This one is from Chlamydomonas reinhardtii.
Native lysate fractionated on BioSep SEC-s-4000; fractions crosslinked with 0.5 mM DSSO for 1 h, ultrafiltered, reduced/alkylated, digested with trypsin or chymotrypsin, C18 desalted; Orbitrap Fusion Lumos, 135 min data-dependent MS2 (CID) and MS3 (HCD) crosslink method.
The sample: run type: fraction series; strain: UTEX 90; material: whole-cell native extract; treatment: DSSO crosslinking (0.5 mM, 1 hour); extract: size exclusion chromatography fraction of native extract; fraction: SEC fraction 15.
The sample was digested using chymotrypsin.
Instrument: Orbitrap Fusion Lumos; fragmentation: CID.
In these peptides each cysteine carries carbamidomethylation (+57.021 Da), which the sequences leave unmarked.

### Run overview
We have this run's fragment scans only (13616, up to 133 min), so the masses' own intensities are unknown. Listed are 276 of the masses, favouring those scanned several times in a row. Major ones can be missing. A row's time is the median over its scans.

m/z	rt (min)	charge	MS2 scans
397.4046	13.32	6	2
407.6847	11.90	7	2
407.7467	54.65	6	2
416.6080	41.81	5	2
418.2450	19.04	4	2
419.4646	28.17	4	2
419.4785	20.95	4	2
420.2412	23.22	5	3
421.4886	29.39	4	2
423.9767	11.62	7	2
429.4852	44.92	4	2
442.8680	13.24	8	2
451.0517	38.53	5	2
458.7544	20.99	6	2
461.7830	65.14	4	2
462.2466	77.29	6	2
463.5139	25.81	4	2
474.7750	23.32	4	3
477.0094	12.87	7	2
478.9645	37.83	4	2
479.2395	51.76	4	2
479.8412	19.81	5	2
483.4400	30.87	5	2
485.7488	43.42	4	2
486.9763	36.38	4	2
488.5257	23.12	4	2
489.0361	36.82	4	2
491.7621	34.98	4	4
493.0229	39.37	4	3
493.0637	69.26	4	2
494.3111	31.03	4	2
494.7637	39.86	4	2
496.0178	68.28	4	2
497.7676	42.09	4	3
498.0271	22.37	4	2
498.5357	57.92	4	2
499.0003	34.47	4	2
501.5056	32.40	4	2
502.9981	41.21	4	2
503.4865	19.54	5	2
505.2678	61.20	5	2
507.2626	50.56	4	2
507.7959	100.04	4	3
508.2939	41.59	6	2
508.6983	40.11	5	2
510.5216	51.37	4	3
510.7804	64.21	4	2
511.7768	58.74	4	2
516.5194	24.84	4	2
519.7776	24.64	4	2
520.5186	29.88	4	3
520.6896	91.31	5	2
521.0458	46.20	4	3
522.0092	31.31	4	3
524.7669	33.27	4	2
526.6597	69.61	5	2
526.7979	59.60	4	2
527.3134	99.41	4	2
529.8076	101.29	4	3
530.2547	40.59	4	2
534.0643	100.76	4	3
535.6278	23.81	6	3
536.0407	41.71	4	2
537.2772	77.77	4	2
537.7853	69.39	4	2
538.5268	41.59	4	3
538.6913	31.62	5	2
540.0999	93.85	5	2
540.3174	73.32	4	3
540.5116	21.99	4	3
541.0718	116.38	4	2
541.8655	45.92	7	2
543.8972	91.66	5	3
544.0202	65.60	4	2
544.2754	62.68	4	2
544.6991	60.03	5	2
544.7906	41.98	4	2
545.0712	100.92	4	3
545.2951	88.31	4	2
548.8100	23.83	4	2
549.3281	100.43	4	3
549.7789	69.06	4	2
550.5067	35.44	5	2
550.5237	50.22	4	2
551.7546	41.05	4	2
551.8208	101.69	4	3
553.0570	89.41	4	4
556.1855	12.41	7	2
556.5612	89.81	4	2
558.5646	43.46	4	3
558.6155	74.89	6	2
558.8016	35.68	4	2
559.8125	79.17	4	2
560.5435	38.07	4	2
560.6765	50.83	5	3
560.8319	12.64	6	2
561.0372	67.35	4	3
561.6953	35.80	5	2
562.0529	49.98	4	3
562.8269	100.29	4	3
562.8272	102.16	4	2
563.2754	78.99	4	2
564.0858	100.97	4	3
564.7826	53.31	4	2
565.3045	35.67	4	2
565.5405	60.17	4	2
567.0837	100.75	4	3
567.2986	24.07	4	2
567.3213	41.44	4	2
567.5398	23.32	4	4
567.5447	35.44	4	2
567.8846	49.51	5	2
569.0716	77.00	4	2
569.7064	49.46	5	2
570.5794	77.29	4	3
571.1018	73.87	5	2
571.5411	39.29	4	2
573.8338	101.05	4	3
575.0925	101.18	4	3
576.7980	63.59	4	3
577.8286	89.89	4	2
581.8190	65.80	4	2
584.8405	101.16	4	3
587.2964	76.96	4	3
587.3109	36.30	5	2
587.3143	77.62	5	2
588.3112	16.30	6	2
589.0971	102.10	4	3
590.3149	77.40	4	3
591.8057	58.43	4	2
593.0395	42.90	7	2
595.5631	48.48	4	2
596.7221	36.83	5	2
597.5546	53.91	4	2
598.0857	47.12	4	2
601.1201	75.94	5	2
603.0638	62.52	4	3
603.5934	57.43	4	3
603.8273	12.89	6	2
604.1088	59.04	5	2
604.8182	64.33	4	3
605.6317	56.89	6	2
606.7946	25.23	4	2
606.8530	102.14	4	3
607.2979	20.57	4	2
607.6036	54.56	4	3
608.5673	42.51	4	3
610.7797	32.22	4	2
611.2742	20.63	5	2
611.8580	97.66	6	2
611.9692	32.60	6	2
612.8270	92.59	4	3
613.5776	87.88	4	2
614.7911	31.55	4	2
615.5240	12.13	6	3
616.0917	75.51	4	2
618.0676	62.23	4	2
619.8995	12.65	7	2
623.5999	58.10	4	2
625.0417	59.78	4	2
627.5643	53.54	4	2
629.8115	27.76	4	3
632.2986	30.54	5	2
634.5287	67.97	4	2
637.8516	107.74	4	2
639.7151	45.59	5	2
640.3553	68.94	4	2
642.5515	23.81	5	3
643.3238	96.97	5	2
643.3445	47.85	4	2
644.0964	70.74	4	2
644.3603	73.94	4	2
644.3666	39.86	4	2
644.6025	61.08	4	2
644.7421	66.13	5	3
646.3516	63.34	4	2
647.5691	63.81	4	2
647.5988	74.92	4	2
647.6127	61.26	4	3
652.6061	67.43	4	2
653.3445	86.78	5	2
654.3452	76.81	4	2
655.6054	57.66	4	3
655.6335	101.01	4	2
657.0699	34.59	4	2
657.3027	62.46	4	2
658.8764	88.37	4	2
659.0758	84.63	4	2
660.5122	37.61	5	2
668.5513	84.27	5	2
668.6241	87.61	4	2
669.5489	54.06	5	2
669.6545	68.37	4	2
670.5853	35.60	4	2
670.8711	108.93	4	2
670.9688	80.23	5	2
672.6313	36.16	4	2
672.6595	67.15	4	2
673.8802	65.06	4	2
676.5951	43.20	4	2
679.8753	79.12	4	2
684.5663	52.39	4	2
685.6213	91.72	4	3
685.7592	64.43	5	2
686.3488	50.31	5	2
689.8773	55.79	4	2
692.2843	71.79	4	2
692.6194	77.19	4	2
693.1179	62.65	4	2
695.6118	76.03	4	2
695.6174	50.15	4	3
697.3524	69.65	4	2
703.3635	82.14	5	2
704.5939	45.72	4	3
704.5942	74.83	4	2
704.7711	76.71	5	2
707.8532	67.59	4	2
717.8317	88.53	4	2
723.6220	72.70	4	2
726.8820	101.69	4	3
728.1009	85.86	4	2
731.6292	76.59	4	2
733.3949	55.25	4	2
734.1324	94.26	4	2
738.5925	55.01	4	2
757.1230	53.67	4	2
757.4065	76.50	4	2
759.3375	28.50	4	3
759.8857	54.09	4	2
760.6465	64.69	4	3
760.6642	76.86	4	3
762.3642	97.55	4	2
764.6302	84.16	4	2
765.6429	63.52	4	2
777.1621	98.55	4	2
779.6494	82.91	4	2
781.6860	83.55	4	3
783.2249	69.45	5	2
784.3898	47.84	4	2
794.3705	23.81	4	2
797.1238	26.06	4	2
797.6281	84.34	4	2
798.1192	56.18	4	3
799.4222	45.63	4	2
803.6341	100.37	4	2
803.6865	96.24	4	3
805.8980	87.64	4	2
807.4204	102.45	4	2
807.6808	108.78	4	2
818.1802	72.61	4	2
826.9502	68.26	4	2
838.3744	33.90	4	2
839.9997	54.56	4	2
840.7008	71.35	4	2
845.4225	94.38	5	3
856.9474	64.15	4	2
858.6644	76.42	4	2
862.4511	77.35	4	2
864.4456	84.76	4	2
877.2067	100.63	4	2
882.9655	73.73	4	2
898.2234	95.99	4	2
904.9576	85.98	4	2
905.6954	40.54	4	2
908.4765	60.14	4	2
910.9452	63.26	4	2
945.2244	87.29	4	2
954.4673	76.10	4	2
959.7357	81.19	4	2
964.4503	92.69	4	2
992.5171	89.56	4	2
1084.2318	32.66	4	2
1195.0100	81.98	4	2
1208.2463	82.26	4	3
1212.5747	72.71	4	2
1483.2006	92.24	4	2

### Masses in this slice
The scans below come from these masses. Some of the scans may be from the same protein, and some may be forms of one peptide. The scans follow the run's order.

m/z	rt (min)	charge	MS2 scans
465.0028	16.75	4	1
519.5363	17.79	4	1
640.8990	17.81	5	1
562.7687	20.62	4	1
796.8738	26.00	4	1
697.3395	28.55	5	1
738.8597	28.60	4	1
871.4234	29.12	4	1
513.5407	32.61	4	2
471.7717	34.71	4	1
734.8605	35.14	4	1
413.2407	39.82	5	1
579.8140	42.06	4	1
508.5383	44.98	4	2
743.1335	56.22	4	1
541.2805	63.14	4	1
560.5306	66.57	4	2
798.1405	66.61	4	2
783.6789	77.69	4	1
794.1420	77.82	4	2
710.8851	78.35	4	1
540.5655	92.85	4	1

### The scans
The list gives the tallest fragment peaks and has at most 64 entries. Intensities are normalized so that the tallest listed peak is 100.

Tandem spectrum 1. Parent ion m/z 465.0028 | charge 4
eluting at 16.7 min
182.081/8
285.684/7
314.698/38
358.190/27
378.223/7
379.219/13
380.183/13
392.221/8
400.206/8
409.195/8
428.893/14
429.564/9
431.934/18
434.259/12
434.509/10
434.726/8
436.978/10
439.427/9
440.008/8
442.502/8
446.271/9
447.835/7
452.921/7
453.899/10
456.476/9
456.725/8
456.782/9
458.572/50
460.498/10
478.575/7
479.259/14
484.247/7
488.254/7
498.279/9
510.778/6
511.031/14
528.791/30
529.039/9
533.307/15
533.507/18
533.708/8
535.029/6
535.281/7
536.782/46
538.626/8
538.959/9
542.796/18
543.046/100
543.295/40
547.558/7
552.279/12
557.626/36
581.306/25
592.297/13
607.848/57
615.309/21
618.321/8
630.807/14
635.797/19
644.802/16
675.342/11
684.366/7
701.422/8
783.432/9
Ion assignments:
y5(2+): 314.70
y6(2+): 379.22
parent-18(4+): 460.50
y8(2+): 479.26
y4-17: 498.28
y15(3+): 538.63
y15(3+) 13C: 538.96
b12(2+): 615.31
b6: 618.32
b7: 675.34
First choice: SRLSSSGPKAEELPRSR (confidence 90%)

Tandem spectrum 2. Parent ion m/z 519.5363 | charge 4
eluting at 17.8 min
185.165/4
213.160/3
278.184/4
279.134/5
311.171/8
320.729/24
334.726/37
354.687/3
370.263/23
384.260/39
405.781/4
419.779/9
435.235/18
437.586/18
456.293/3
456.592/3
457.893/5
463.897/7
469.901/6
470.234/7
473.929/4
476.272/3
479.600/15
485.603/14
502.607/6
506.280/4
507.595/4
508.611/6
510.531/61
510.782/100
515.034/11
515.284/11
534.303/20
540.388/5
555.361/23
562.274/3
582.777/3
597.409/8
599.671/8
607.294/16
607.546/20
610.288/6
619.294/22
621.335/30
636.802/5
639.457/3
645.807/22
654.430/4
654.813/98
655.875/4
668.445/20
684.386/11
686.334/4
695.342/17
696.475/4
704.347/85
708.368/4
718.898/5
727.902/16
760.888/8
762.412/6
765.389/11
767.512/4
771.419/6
Ion assignments:
int VI-28: 185.17
int VI: 213.16
b6(2+): 278.18
y2: 279.13
y5(2+): 311.17
b7(2+): 334.73
y6(2+): 354.69
b8(2+): 384.26
b9(2+): 419.78
y3: 435.24
b13(3+): 437.59
b5: 456.29
b14(3+): 456.59
y13(3+): 469.90
y13(3+) 13C: 470.23
b15(3+): 485.60
y14(3+): 507.60
parent-18(4+): 515.03
parent-17(4+): 515.28
y4: 534.30
b6: 555.36
y10(2+): 562.27
b18(3+): 599.67
y11-18(2+): 610.29
y11(2+): 619.29
y5: 621.34
y12-18(2+): 645.81
y12(2+): 654.81
b13(2+): 655.88
b7: 668.45
b14(2+): 684.39
y13-18(2+): 695.34
y13(2+): 704.35
y6: 708.37
b15-18(2+): 718.90
b15(2+): 727.90
y14(2+): 760.89
b16-18(2+): 762.41
y7: 765.39
b8: 767.51
b16(2+): 771.42
First choice: AGKKAVIVANKDDGSSVRPY (confidence 99%)

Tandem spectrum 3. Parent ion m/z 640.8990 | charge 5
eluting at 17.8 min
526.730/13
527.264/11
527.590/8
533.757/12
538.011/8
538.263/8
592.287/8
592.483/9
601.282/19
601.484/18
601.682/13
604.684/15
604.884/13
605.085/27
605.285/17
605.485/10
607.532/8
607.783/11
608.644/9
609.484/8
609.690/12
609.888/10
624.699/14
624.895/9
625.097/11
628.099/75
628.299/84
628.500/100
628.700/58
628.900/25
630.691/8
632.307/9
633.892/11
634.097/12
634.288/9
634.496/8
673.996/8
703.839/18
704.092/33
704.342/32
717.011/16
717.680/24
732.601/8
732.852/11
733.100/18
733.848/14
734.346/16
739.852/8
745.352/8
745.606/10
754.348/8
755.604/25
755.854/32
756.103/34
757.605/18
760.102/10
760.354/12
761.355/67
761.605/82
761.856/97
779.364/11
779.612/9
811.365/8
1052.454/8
Ion assignments:
b9(2+): 526.73
b14(3+): 527.26
parent-64(5+): 628.10
b6-17: 628.30
y16(3+): 674.00
y17(3+): 717.01
y12-64(2+): 779.36
y12(2+): 811.37
b9: 1052.45
First choice: SADDKKEYDEKAAKDKERYQKEM(ox)ESY (confidence 60%)

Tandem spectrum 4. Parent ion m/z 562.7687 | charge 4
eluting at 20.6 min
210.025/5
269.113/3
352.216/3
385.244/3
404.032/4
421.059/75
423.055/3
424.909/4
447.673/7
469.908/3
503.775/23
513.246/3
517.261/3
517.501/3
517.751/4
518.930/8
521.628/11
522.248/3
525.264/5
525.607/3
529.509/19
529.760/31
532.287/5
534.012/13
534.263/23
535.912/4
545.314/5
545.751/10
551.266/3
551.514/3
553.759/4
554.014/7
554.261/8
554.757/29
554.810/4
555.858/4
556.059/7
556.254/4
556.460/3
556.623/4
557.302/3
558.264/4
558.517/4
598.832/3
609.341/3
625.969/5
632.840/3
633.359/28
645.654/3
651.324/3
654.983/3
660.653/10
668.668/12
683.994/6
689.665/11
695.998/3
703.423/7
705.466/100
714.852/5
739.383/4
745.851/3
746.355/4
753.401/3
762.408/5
Ion assignments:
y2: 269.11
y17(4+): 534.01
y17(4+) 13C: 534.26
y12(3+): 535.91
parent-18(4+): 558.26
parent-17(4+): 558.52
y15(3+): 625.97
b16(3+): 660.65
y16(3+): 668.67
b17(3+): 689.67
y11(2+): 745.85
y11(2+) 13C: 746.36
First choice: DEKAAKDKERYQKEMESY (confidence 90%)

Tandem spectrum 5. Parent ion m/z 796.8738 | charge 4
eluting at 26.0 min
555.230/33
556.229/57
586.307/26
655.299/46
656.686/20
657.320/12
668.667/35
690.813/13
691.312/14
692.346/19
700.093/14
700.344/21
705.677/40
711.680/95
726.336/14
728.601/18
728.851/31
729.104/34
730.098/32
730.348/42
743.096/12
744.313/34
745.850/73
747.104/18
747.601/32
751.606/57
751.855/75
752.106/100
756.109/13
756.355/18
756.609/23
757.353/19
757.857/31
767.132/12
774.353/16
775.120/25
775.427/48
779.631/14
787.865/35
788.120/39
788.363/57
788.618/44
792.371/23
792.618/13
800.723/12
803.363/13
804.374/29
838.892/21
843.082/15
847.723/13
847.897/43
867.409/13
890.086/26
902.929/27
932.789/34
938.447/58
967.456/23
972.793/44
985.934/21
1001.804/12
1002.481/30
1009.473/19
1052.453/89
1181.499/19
Against scan 4, this peptide measures about 936.42 Da heavier. Shared peaks include scan 4's y11(2+) and y16(3+). Shifted by that mass, divided by the ion's charge: that scan's b16(3+) to 972.79 (b24(3+) here), b17(3+) to 1001.80 (b25(3+) here).
Ion assignments:
b11(2+): 655.30
y16(3+): 668.67
b12(2+): 690.81
b12(2+) 13C: 691.31
y17(3+): 711.68
b13(2+): 726.34
y23(4+): 728.60
y23(4+) 13C: 728.85
y23(4+) 13C2: 729.10
y11(2+): 745.85
b7-18: 756.36
y24(4+): 757.35
y25(4+): 775.12
parent-18(4+): 792.37
parent-17(4+): 792.62
y12(2+): 803.36
y19(3+): 804.37
b15-18(2+): 838.89
b21(3+): 843.08
b15(2+): 847.90
y13(2+): 867.41
y21(3+): 890.09
y14(2+): 902.93
y22(3+): 932.79
y15(2+): 938.45
b17-18(2+): 967.46
b24(3+): 972.79
b25(3+): 1001.80
y24(3+): 1009.47
b9: 1052.45
b10: 1181.50
First choice: SADDKKEYDEKAAKDKERYQKEMESY (confidence 99%)

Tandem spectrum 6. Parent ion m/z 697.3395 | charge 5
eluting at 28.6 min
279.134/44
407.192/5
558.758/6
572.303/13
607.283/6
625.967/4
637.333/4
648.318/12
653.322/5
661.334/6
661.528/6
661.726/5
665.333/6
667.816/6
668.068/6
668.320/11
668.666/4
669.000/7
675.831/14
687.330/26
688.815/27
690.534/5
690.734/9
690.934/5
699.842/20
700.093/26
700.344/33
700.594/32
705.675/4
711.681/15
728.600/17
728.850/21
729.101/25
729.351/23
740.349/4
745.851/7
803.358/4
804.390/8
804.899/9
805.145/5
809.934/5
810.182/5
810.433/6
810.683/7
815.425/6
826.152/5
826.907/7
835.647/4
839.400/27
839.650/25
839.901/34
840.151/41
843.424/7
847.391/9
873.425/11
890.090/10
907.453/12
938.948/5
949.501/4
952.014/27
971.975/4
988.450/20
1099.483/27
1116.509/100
Relative to scan 5, this peptide measures about 298.20 Da heavier. Recurring here: scan 5's y11(2+), y12(2+), y16(3+), y17(3+) and y21(3+).
Ion assignments:
b6: 572.30
y15(3+): 625.97
y16(3+): 668.67
y16(3+) 13C: 669.00
b12(2+): 675.83
b7: 687.33
y17(3+): 711.68
b13(2+): 740.35
y11(2+): 745.85
y12(2+): 803.36
b8: 815.43
y20(3+): 847.39
y21(3+): 890.09
First choice: KGLSADDKKEYDEKAAKDKERYQKEMESY (confidence 90%)

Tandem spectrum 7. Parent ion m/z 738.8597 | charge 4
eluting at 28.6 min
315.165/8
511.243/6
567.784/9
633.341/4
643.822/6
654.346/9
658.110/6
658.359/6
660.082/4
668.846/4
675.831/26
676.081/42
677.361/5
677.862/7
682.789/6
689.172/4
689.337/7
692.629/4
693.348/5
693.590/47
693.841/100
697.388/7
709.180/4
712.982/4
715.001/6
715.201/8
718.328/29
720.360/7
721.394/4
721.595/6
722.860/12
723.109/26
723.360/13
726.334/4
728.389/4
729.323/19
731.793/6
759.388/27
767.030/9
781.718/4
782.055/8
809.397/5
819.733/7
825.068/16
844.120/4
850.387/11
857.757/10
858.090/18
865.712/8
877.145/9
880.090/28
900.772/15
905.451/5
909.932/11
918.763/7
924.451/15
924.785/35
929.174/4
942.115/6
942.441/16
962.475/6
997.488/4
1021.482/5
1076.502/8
Ion assignments:
b3: 315.17
b10(2+): 567.78
b6: 654.35
b13(2+): 718.33
parent-64(4+): 722.86
parent-64(4+) 13C: 723.11
parent-64(4+) 13C2: 723.36
y14(2+): 759.39
y21(3+): 767.03
b22(3+): 781.72
b22(3+) 13C: 782.06
b24(3+): 857.76
b24(3+) 13C: 858.09
y24(3+): 880.09
b25(3+): 900.77
y17(2+): 909.93
b26(3+): 924.45
b26(3+) 13C: 924.79
y26(3+): 942.12
y26(3+) 13C: 942.44
First choice: KADPIEPM(ox)HVEGDARKSTAGHVEVEAY (confidence 90%)

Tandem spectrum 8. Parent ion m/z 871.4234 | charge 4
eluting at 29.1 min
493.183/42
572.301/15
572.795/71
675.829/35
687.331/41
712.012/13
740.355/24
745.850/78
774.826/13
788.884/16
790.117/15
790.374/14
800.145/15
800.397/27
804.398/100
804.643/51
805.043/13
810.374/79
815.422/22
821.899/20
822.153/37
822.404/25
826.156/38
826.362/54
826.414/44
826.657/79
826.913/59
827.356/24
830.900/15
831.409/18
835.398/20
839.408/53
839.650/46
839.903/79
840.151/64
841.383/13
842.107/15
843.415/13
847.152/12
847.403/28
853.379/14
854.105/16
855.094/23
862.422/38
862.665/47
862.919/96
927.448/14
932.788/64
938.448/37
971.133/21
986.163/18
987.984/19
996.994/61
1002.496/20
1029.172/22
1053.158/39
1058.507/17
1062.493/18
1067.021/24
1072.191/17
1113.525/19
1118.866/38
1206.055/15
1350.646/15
The same neutral mass as scan 6, at another charge. Shared peaks include that scan's b6, b7, b8, b12(2+), b13(2+), y11(2+) and y20(3+).
Ion assignments:
b6: 572.30
b12(2+): 675.83
b7: 687.33
b13(2+): 740.36
y11(2+): 745.85
b14(2+): 804.40
b8: 815.42
b15-18(2+): 830.90
b15-17(2+): 831.41
b15(2+): 839.90
y20(3+): 847.40
y22(3+): 932.79
y15(2+): 938.45
y23(3+): 971.13
b18-18(2+): 987.98
b18(2+): 996.99
y16(2+): 1002.50
b26(3+): 1029.17
y17-17(2+): 1058.51
y17(2+): 1067.02
b27(3+): 1072.19
y28(3+): 1118.87
y19(2+): 1206.06
b12: 1350.65
First choice: KGLSADDKKEYDEKAAKDKERYQKEMESY (confidence 90%)

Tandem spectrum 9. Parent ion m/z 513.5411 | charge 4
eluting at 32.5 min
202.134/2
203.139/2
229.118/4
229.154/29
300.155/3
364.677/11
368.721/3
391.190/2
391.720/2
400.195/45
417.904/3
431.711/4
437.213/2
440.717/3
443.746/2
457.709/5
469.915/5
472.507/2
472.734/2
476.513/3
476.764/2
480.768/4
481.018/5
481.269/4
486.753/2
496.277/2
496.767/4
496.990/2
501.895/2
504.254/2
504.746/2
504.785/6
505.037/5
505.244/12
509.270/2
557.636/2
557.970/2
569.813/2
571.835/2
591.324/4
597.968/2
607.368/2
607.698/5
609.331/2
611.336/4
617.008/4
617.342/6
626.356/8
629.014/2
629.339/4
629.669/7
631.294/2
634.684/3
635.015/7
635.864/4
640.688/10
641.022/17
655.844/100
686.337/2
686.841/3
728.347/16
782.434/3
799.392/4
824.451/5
Ion assignments: no assignments
First choice: none found

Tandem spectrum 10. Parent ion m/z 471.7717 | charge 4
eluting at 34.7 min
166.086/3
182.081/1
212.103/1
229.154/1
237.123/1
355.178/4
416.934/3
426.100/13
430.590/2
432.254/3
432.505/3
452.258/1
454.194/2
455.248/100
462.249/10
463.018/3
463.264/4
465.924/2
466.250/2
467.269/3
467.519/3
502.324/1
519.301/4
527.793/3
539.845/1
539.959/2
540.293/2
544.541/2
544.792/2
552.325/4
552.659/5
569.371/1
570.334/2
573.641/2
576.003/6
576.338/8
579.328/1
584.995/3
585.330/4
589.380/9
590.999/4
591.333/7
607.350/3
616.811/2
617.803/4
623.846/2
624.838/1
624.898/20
Ion assignments:
b3-18: 212.10
y16(4+): 432.25
y16(4+) 13C: 432.51
parent-18(4+): 467.27
parent-17(4+): 467.52
y4: 502.32
y14(3+): 519.30
y15(3+): 552.33
y15(3+) 13C: 552.66
b12(2+): 570.33
y16(3+): 576.00
y16(3+) 13C: 576.34
b17(3+): 585.00
b7: 585.33
First choice: GTAVGKARQAAKNEIEKL (confidence 90%)

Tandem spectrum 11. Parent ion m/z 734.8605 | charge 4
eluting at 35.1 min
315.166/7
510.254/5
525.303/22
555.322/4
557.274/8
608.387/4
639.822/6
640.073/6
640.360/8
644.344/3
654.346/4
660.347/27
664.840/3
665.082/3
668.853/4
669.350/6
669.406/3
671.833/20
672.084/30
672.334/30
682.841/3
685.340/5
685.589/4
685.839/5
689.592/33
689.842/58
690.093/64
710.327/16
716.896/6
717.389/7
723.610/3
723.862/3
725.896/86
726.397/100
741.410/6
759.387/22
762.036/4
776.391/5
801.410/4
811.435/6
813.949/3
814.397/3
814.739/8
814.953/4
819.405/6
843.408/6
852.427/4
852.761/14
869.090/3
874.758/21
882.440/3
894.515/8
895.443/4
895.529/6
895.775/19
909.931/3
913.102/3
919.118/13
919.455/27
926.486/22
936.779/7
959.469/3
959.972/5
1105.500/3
Against scan 7, the neutral mass is about 16.00 Da lighter. Recurring here: scan 7's b3, b6, y14(2+) and y17(2+). Shifted by that mass, divided by the ion's charge: that scan's b13(2+) to 710.33, b22(3+) to 776.39, b24(3+) to 852.43, b25(3+) to 895.44, b26(3+) to 919.12.
Ion assignments:
b3: 315.17
b9(2+): 510.25
b5: 525.30
b6: 654.35
b13(2+): 710.33
y14(2+): 759.39
b22(3+): 776.39
b23(3+): 819.41
b24(3+): 852.43
y24(3+): 874.76
b8: 882.44
b25(3+): 895.44
y17(2+): 909.93
y25(3+): 913.10
b26(3+): 919.12
b26(3+) 13C: 919.46
y26(3+): 936.78
y18(2+): 959.47
y18(2+) 13C: 959.97
First choice: KADPIEPMHVEGDARKSTAGHVEVEAY (confidence 99%)

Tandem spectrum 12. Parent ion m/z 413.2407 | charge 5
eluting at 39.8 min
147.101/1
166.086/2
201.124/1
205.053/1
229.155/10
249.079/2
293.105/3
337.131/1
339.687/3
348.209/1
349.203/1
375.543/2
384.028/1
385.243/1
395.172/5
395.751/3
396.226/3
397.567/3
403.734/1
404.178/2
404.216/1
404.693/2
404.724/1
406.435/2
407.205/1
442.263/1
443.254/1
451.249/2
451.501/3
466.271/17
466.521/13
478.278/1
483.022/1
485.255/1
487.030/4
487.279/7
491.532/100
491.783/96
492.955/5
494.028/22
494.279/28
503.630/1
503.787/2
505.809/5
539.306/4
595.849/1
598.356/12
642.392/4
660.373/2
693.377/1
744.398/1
Ion assignments:
y1: 166.09
b2: 201.12
y7(2+): 395.75
y11(3+): 397.57
y4: 478.28
y14(3+): 492.96
y9(2+): 503.79
y10(2+): 539.31
y11(2+): 595.85
b7: 744.40
First choice: VTRTQGTKIASEALKGRVF (confidence 90%)

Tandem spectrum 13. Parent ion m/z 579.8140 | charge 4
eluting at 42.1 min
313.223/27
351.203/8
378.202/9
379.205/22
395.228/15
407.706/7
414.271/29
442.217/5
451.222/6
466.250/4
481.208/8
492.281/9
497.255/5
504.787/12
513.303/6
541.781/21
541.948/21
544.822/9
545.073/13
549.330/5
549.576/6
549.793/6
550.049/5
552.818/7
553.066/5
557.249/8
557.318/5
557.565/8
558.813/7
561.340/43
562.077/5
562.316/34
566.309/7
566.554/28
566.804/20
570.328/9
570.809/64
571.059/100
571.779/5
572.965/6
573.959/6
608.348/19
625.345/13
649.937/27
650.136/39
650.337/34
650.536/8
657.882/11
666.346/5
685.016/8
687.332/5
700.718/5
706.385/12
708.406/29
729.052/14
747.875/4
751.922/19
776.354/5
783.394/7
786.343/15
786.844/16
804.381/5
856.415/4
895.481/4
Ion assignments:
b8(2+): 407.71
b9-18(2+): 442.22
b9(2+): 451.22
y10(2+): 558.81
y11(2+): 608.35
y12(2+): 657.88
y20(3+): 706.39
y13(2+): 708.41
b21(3+): 729.05
y14(2+): 751.92
First choice: AQKAVDNSSTVVGLRCKDGVVL (confidence 90%)

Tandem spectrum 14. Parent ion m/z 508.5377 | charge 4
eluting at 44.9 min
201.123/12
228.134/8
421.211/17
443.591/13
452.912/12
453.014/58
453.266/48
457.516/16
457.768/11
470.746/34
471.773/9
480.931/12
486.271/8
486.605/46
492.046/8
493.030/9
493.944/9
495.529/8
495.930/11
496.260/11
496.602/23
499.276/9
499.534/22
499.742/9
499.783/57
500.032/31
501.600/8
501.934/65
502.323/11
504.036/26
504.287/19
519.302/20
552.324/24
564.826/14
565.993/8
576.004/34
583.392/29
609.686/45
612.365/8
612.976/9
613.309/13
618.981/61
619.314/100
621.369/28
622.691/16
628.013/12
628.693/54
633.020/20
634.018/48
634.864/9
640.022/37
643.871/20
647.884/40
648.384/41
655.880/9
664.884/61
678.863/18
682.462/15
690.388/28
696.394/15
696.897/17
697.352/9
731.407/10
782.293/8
Compared with scan 10, the neutral mass is about 147.06 Da heavier. The peaks in common include that scan's y4, y14(3+), y15(3+) and y16(3+). Moved by the same mass, divided by the ion's charge: that scan's b12(2+) to 643.87 (b13(2+) here), b17(3+) to 634.02 (b18(3+) here).
Ion assignments:
int AVG: 228.13
y17(4+): 457.52
y17(4+) 13C: 457.77
y18(4+): 471.77
b10-18(2+): 499.78
y4: 502.32
parent-18(4+): 504.04
parent-17(4+): 504.29
y14(3+): 519.30
y15(3+): 552.32
y16(3+): 576.00
y17(3+): 609.69
y18(3+): 628.69
b18(3+): 634.02
b13-18(2+): 634.86
b13(2+): 643.87
First choice: FGTAVGKARQAAKNEIEKL (confidence 90%)

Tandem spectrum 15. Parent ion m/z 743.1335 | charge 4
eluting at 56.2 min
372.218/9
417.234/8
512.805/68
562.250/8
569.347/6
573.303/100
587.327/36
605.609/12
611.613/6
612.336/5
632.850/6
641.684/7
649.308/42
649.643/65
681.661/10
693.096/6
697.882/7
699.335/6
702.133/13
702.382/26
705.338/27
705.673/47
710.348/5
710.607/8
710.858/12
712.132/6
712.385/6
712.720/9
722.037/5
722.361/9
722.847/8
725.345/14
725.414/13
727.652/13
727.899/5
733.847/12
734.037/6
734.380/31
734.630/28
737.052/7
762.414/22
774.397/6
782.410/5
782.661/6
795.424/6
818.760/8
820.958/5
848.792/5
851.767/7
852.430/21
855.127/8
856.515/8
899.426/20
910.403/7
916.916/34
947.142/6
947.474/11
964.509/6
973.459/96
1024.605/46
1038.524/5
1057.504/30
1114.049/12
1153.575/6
Ion assignments:
y7(2+): 372.22
y4: 417.23
y10(2+): 512.81
y11(2+): 569.35
b16(3+): 611.61
int PKTPST: 612.34
b17(3+): 649.31
b17(3+) 13C: 649.64
b18(3+): 681.66
b19(3+): 705.34
b19(3+) 13C: 705.67
y7-18: 725.41
b23(3+): 851.77
y8: 856.52
b16(2+): 916.92
b17(2+): 973.46
y10: 1024.61
b19(2+): 1057.50
b20(2+): 1114.05
b21-18(2+): 1153.58
First choice: KPM(ox)CM(ox)VPASRVPQCSALPAIPKTPSTL (confidence 60%)

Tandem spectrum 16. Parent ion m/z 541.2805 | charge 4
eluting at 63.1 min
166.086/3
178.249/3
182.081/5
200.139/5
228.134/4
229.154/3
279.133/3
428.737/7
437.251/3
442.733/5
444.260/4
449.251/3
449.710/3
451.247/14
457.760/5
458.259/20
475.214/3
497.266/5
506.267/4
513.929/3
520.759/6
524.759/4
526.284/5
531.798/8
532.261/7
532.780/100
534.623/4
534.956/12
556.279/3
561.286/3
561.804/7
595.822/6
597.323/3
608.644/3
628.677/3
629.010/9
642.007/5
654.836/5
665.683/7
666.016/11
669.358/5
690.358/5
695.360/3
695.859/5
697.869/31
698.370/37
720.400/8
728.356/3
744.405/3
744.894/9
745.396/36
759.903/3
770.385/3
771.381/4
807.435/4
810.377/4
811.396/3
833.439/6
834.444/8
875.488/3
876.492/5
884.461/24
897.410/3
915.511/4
Ion assignments:
b11(2+): 520.76
y11(2+): 526.28
b12(2+): 556.28
y12(2+): 561.80
y13(2+): 597.32
y14(2+): 654.84
y15(2+): 690.36
First choice: GARLGQAEADAAAAREAAAAAHL (confidence 55%)

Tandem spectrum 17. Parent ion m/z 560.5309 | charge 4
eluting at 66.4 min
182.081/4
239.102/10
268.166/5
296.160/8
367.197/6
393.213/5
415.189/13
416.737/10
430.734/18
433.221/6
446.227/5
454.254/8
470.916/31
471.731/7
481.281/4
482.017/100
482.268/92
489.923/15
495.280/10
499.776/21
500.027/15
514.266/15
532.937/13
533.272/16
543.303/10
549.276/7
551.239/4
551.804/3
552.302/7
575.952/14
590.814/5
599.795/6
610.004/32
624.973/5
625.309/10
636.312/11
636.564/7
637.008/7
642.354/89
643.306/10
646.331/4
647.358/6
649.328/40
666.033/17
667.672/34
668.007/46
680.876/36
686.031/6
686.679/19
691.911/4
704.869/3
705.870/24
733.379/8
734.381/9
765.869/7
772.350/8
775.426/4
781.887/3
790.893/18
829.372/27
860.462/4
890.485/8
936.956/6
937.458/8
Ion assignments:
y1: 182.08
y2: 239.10
y3: 367.20
y7(2+): 415.19
b12(3+): 433.22
b13(3+): 470.92
y8(2+): 471.73
b14(3+): 489.92
y4: 514.27
b15(3+): 532.94
b15(3+) 13C: 533.27
b16(3+): 575.95
b11(2+): 599.80
b17(3+): 624.97
b17(3+) 13C: 625.31
y5: 643.31
b12(2+): 649.33
b18(3+): 667.67
b18(3+) 13C: 668.01
b19(3+): 686.68
b13(2+): 705.87
b14(2+): 734.38
y6: 772.35
y7: 829.37
b17(2+): 936.96
b17(2+) 13C: 937.46
First choice: DRRVAAEVDGEVLGEEFKGY (confidence 90%)

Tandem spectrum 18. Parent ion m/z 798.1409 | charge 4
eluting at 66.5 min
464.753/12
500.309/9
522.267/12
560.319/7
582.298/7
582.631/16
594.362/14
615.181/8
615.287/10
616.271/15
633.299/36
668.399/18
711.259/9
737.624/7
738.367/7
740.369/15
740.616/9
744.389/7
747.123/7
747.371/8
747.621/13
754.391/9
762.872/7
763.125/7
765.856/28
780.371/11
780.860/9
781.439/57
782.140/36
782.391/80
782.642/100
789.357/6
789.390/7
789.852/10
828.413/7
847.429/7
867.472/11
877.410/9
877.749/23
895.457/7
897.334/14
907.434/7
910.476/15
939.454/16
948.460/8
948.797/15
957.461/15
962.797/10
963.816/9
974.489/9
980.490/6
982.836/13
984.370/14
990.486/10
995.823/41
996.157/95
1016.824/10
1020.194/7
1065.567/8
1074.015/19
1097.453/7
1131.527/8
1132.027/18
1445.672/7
Ion assignments:
y8(2+): 464.75
y9(2+): 522.27
y5: 560.32
y15(3+): 582.30
y7-18: 754.39
parent-64(4+): 782.14
parent-64(4+) 13C: 782.39
parent-64(4+) 13C2: 782.64
b23(3+): 877.41
b23(3+) 13C: 877.75
b26(3+): 962.80
b27(3+): 995.82
b27(3+) 13C: 996.16
b19(2+): 1074.02
b20(2+): 1131.53
b20(2+) 13C: 1132.03
b13: 1445.67
First choice: AACDQLRDSTLVDM(ox)GVRLEDRPDGKAVW (confidence 60%)

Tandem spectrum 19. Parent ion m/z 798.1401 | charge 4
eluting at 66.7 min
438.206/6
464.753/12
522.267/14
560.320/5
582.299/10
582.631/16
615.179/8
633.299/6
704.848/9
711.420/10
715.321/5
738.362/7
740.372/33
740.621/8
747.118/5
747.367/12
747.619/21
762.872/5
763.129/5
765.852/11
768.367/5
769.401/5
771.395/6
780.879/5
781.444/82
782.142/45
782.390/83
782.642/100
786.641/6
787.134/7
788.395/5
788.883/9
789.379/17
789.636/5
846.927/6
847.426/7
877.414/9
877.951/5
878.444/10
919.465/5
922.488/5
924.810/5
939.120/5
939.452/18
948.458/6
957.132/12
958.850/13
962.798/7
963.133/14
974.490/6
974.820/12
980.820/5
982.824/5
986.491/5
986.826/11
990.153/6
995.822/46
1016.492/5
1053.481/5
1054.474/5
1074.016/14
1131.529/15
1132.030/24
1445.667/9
Ion assignments:
y8(2+): 464.75
y9(2+): 522.27
y5: 560.32
y15(3+): 582.30
y15(3+) 13C: 582.63
parent-64(4+): 782.14
parent-64(4+) 13C: 782.39
parent-64(4+) 13C2: 782.64
b23(3+): 877.41
y24(3+): 924.81
b25(3+): 939.12
b26(3+): 962.80
b26(3+) 13C: 963.13
b27(3+): 995.82
y26(3+): 1016.49
b19(2+): 1074.02
b20(2+): 1131.53
b20(2+) 13C: 1132.03
b13: 1445.67
First choice: AACDQLRDSTLVDM(ox)GVRLEDRPDGKAVW (confidence 90%)

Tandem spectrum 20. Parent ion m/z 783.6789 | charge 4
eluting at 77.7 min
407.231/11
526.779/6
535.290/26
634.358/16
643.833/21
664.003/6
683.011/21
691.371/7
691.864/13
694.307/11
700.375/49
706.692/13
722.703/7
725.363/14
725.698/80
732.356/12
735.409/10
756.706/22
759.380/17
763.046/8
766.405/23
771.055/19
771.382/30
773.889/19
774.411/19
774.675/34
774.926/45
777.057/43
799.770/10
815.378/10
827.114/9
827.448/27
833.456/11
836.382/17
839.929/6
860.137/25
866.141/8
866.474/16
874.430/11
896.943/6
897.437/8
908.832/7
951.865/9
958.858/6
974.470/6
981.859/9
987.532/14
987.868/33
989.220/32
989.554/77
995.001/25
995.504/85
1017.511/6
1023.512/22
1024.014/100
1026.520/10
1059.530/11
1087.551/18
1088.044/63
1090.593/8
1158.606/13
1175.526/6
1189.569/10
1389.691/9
Ion assignments:
b10(2+): 643.83
b11-18(2+): 691.37
b11-17(2+): 691.86
b11(2+): 700.38
b6: 827.45
b21(3+): 833.46
y16(2+): 866.47
First choice: KEQRERRSESLAKKRAMRVASQASKEA selected as M+1 (confidence 60%)

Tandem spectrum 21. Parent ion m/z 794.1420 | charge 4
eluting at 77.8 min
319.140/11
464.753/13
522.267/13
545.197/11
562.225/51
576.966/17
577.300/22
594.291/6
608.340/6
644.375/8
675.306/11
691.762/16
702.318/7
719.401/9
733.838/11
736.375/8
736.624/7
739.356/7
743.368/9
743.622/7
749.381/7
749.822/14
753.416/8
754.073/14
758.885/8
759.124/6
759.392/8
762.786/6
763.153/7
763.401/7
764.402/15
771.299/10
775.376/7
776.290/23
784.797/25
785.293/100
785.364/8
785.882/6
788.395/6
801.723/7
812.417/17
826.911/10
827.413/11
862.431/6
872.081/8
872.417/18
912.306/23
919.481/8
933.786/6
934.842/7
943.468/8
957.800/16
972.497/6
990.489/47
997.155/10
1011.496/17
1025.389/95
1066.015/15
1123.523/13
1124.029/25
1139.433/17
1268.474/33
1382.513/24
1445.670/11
Relative to scan 19, this peptide measures about 15.99 Da lighter. The peaks in common include that scan's b13, y8(2+) and y9(2+). Shifted by that mass, divided by the ion's charge: scan 19's b19(2+) to 1066.02, b20(2+) to 1123.52, b23(3+) to 872.08, b25(3+) to 933.79, b27(3+) to 990.49.
Ion assignments:
y8(2+): 464.75
y9(2+): 522.27
y15(3+): 576.97
y15(3+) 13C: 577.30
b23(3+): 872.08
b23(3+) 13C: 872.42
y24(3+): 919.48
b25(3+): 933.79
b27(3+): 990.49
b19(2+): 1066.02
b20(2+): 1123.52
b20(2+) 13C: 1124.03
b13: 1445.67
First choice: AACDQLRDSTLVDMGVRLEDRPDGKAVW (confidence 90%)

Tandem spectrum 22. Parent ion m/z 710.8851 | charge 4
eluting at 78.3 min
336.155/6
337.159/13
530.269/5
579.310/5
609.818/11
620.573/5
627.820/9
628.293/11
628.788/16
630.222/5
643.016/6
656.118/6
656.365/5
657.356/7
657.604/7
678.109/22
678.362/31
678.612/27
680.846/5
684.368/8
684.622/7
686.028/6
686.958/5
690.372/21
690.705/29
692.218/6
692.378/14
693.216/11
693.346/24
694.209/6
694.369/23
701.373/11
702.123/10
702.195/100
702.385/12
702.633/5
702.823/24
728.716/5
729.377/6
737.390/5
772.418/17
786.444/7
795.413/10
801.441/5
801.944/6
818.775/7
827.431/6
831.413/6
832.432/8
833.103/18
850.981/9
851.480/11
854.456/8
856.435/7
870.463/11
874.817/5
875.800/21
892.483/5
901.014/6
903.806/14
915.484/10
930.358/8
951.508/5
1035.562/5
Ion assignments:
b13(2+): 684.37
y18(3+): 690.37
y18(3+) 13C: 690.71
b20(3+): 728.72
y12(2+): 737.39
b7: 772.42
y6: 786.44
y21(3+): 795.41
y13(2+): 801.44
y13(2+) 13C: 801.94
y22(3+): 833.10
y23(3+): 875.80
b24(3+): 903.81
y7: 915.48
First choice: SKKLAEDPAALDKMKAEVEELRQQL (confidence 90%)

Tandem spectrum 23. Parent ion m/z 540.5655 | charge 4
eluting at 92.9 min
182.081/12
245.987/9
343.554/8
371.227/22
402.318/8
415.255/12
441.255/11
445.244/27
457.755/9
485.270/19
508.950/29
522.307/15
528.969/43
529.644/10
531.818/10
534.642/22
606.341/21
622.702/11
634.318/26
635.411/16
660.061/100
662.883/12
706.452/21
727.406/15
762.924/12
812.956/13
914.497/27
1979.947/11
Ion assignments:
y1: 182.08
b4: 485.27
b14(3+): 508.95
b11(2+): 606.34
y5: 635.41
b18(3+): 660.06
b12(2+): 662.88
y6: 706.45
b13(2+): 727.41
b14(2+): 762.92
First choice: KLNELSAREAVIEAVKILY (confidence 90%)

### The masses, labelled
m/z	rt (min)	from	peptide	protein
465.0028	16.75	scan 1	SRLSSSGPKAEELPRSR	NAD-dependent epimerase/dehydratase domain-containing protein (A8IIK4)
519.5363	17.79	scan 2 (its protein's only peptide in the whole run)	AGKKAVIVANKDDGSSVRPY	60S ribosomal protein L27 (A8IQC1) (rests on one peptide)
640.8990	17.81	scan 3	SADDKKEYDEKAAKDKERYQKEM(ox)ESY (uncertain)	Uncharacterized protein (A8HXE1), if the peptide is right
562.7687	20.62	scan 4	DEKAAKDKERYQKEMESY	Uncharacterized protein (A8HXE1)
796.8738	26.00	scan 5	SADDKKEYDEKAAKDKERYQKEMESY	Uncharacterized protein (A8HXE1)
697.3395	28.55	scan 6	KGLSADDKKEYDEKAAKDKERYQKEMESY	Uncharacterized protein (A8HXE1)
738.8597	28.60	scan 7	KADPIEPM(ox)HVEGDARKSTAGHVEVEAY	NAD-dependent epimerase/dehydratase domain-containing protein (A8IIK4)
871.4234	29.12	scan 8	KGLSADDKKEYDEKAAKDKERYQKEMESY	Uncharacterized protein (A8HXE1)
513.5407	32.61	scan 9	no label	-
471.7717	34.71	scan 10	GTAVGKARQAAKNEIEKL	Proteasome subunit alpha type-3 (A8HP17)
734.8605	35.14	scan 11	KADPIEPMHVEGDARKSTAGHVEVEAY	NAD-dependent epimerase/dehydratase domain-containing protein (A8IIK4)
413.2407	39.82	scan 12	VTRTQGTKIASEALKGRVF	CHLREDRAFT_168484
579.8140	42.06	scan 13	AQKAVDNSSTVVGLRCKDGVVL	Proteasome subunit alpha type-3 (A8HP17)
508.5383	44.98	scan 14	FGTAVGKARQAAKNEIEKL	Proteasome subunit alpha type-3 (A8HP17)
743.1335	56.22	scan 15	KPM(ox)CM(ox)VPASRVPQCSALPAIPKTPSTL (uncertain)	CTR3, if the peptide is right
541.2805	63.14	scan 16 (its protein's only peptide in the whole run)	GARLGQAEADAAAAREAAAAAHL (uncertain)	Uncharacterized protein (A0A2K3DNG6), if the peptide is right (rests on one peptide)
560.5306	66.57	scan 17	DRRVAAEVDGEVLGEEFKGY	40S ribosomal protein S6 (A8J1G8)
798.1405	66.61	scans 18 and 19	AACDQLRDSTLVDM(ox)GVRLEDRPDGKAVW	cysteine--tRNA ligase (A0A2K3DWZ7)
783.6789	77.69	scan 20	KEQRERRSESLAKKRAMRVASQASKEA selected as M+1 (uncertain)	40S ribosomal protein S6 (A8J1G8), if the peptide is right
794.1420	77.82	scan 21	AACDQLRDSTLVDMGVRLEDRPDGKAVW	cysteine--tRNA ligase (A0A2K3DWZ7)
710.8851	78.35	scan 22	SKKLAEDPAALDKMKAEVEELRQQL	cysteine--tRNA ligase (A0A2K3DWZ7)
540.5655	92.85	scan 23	KLNELSAREAVIEAVKILY	Proteasome subunit alpha type-3 (A8HP17)

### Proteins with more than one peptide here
- Scans 1, 7 and 11: 2 peptides of NAD-dependent epimerase/dehydratase domain-containing protein (CHLRE_10g440050v5, A8IIK4). These scans cover residues 145-171 and 369-385 of its 439 residues.
- Scans 4, 5, 6 and 8: 3 peptides of Uncharacterized protein (CHLRE_06g261450v5, A8HXE1). These scans cover residues 100-128 of its 179 residues. Scan 3 may belong here too.
- Scans 10, 13, 14 and 23: 4 peptides of Proteasome subunit alpha type-3 (CHLRE_14g619550v5, A8HP17). These scans cover residues 27-48 and 161-198 of its 249 residues.
- Scans 19, 21 and 22: 2 peptides of cysteine--tRNA ligase (CHLRE_03g169850v5, A0A2K3DWZ7). These scans cover residues 704-731 and 831-855 of its 861 residues. Scan 18 may belong here too.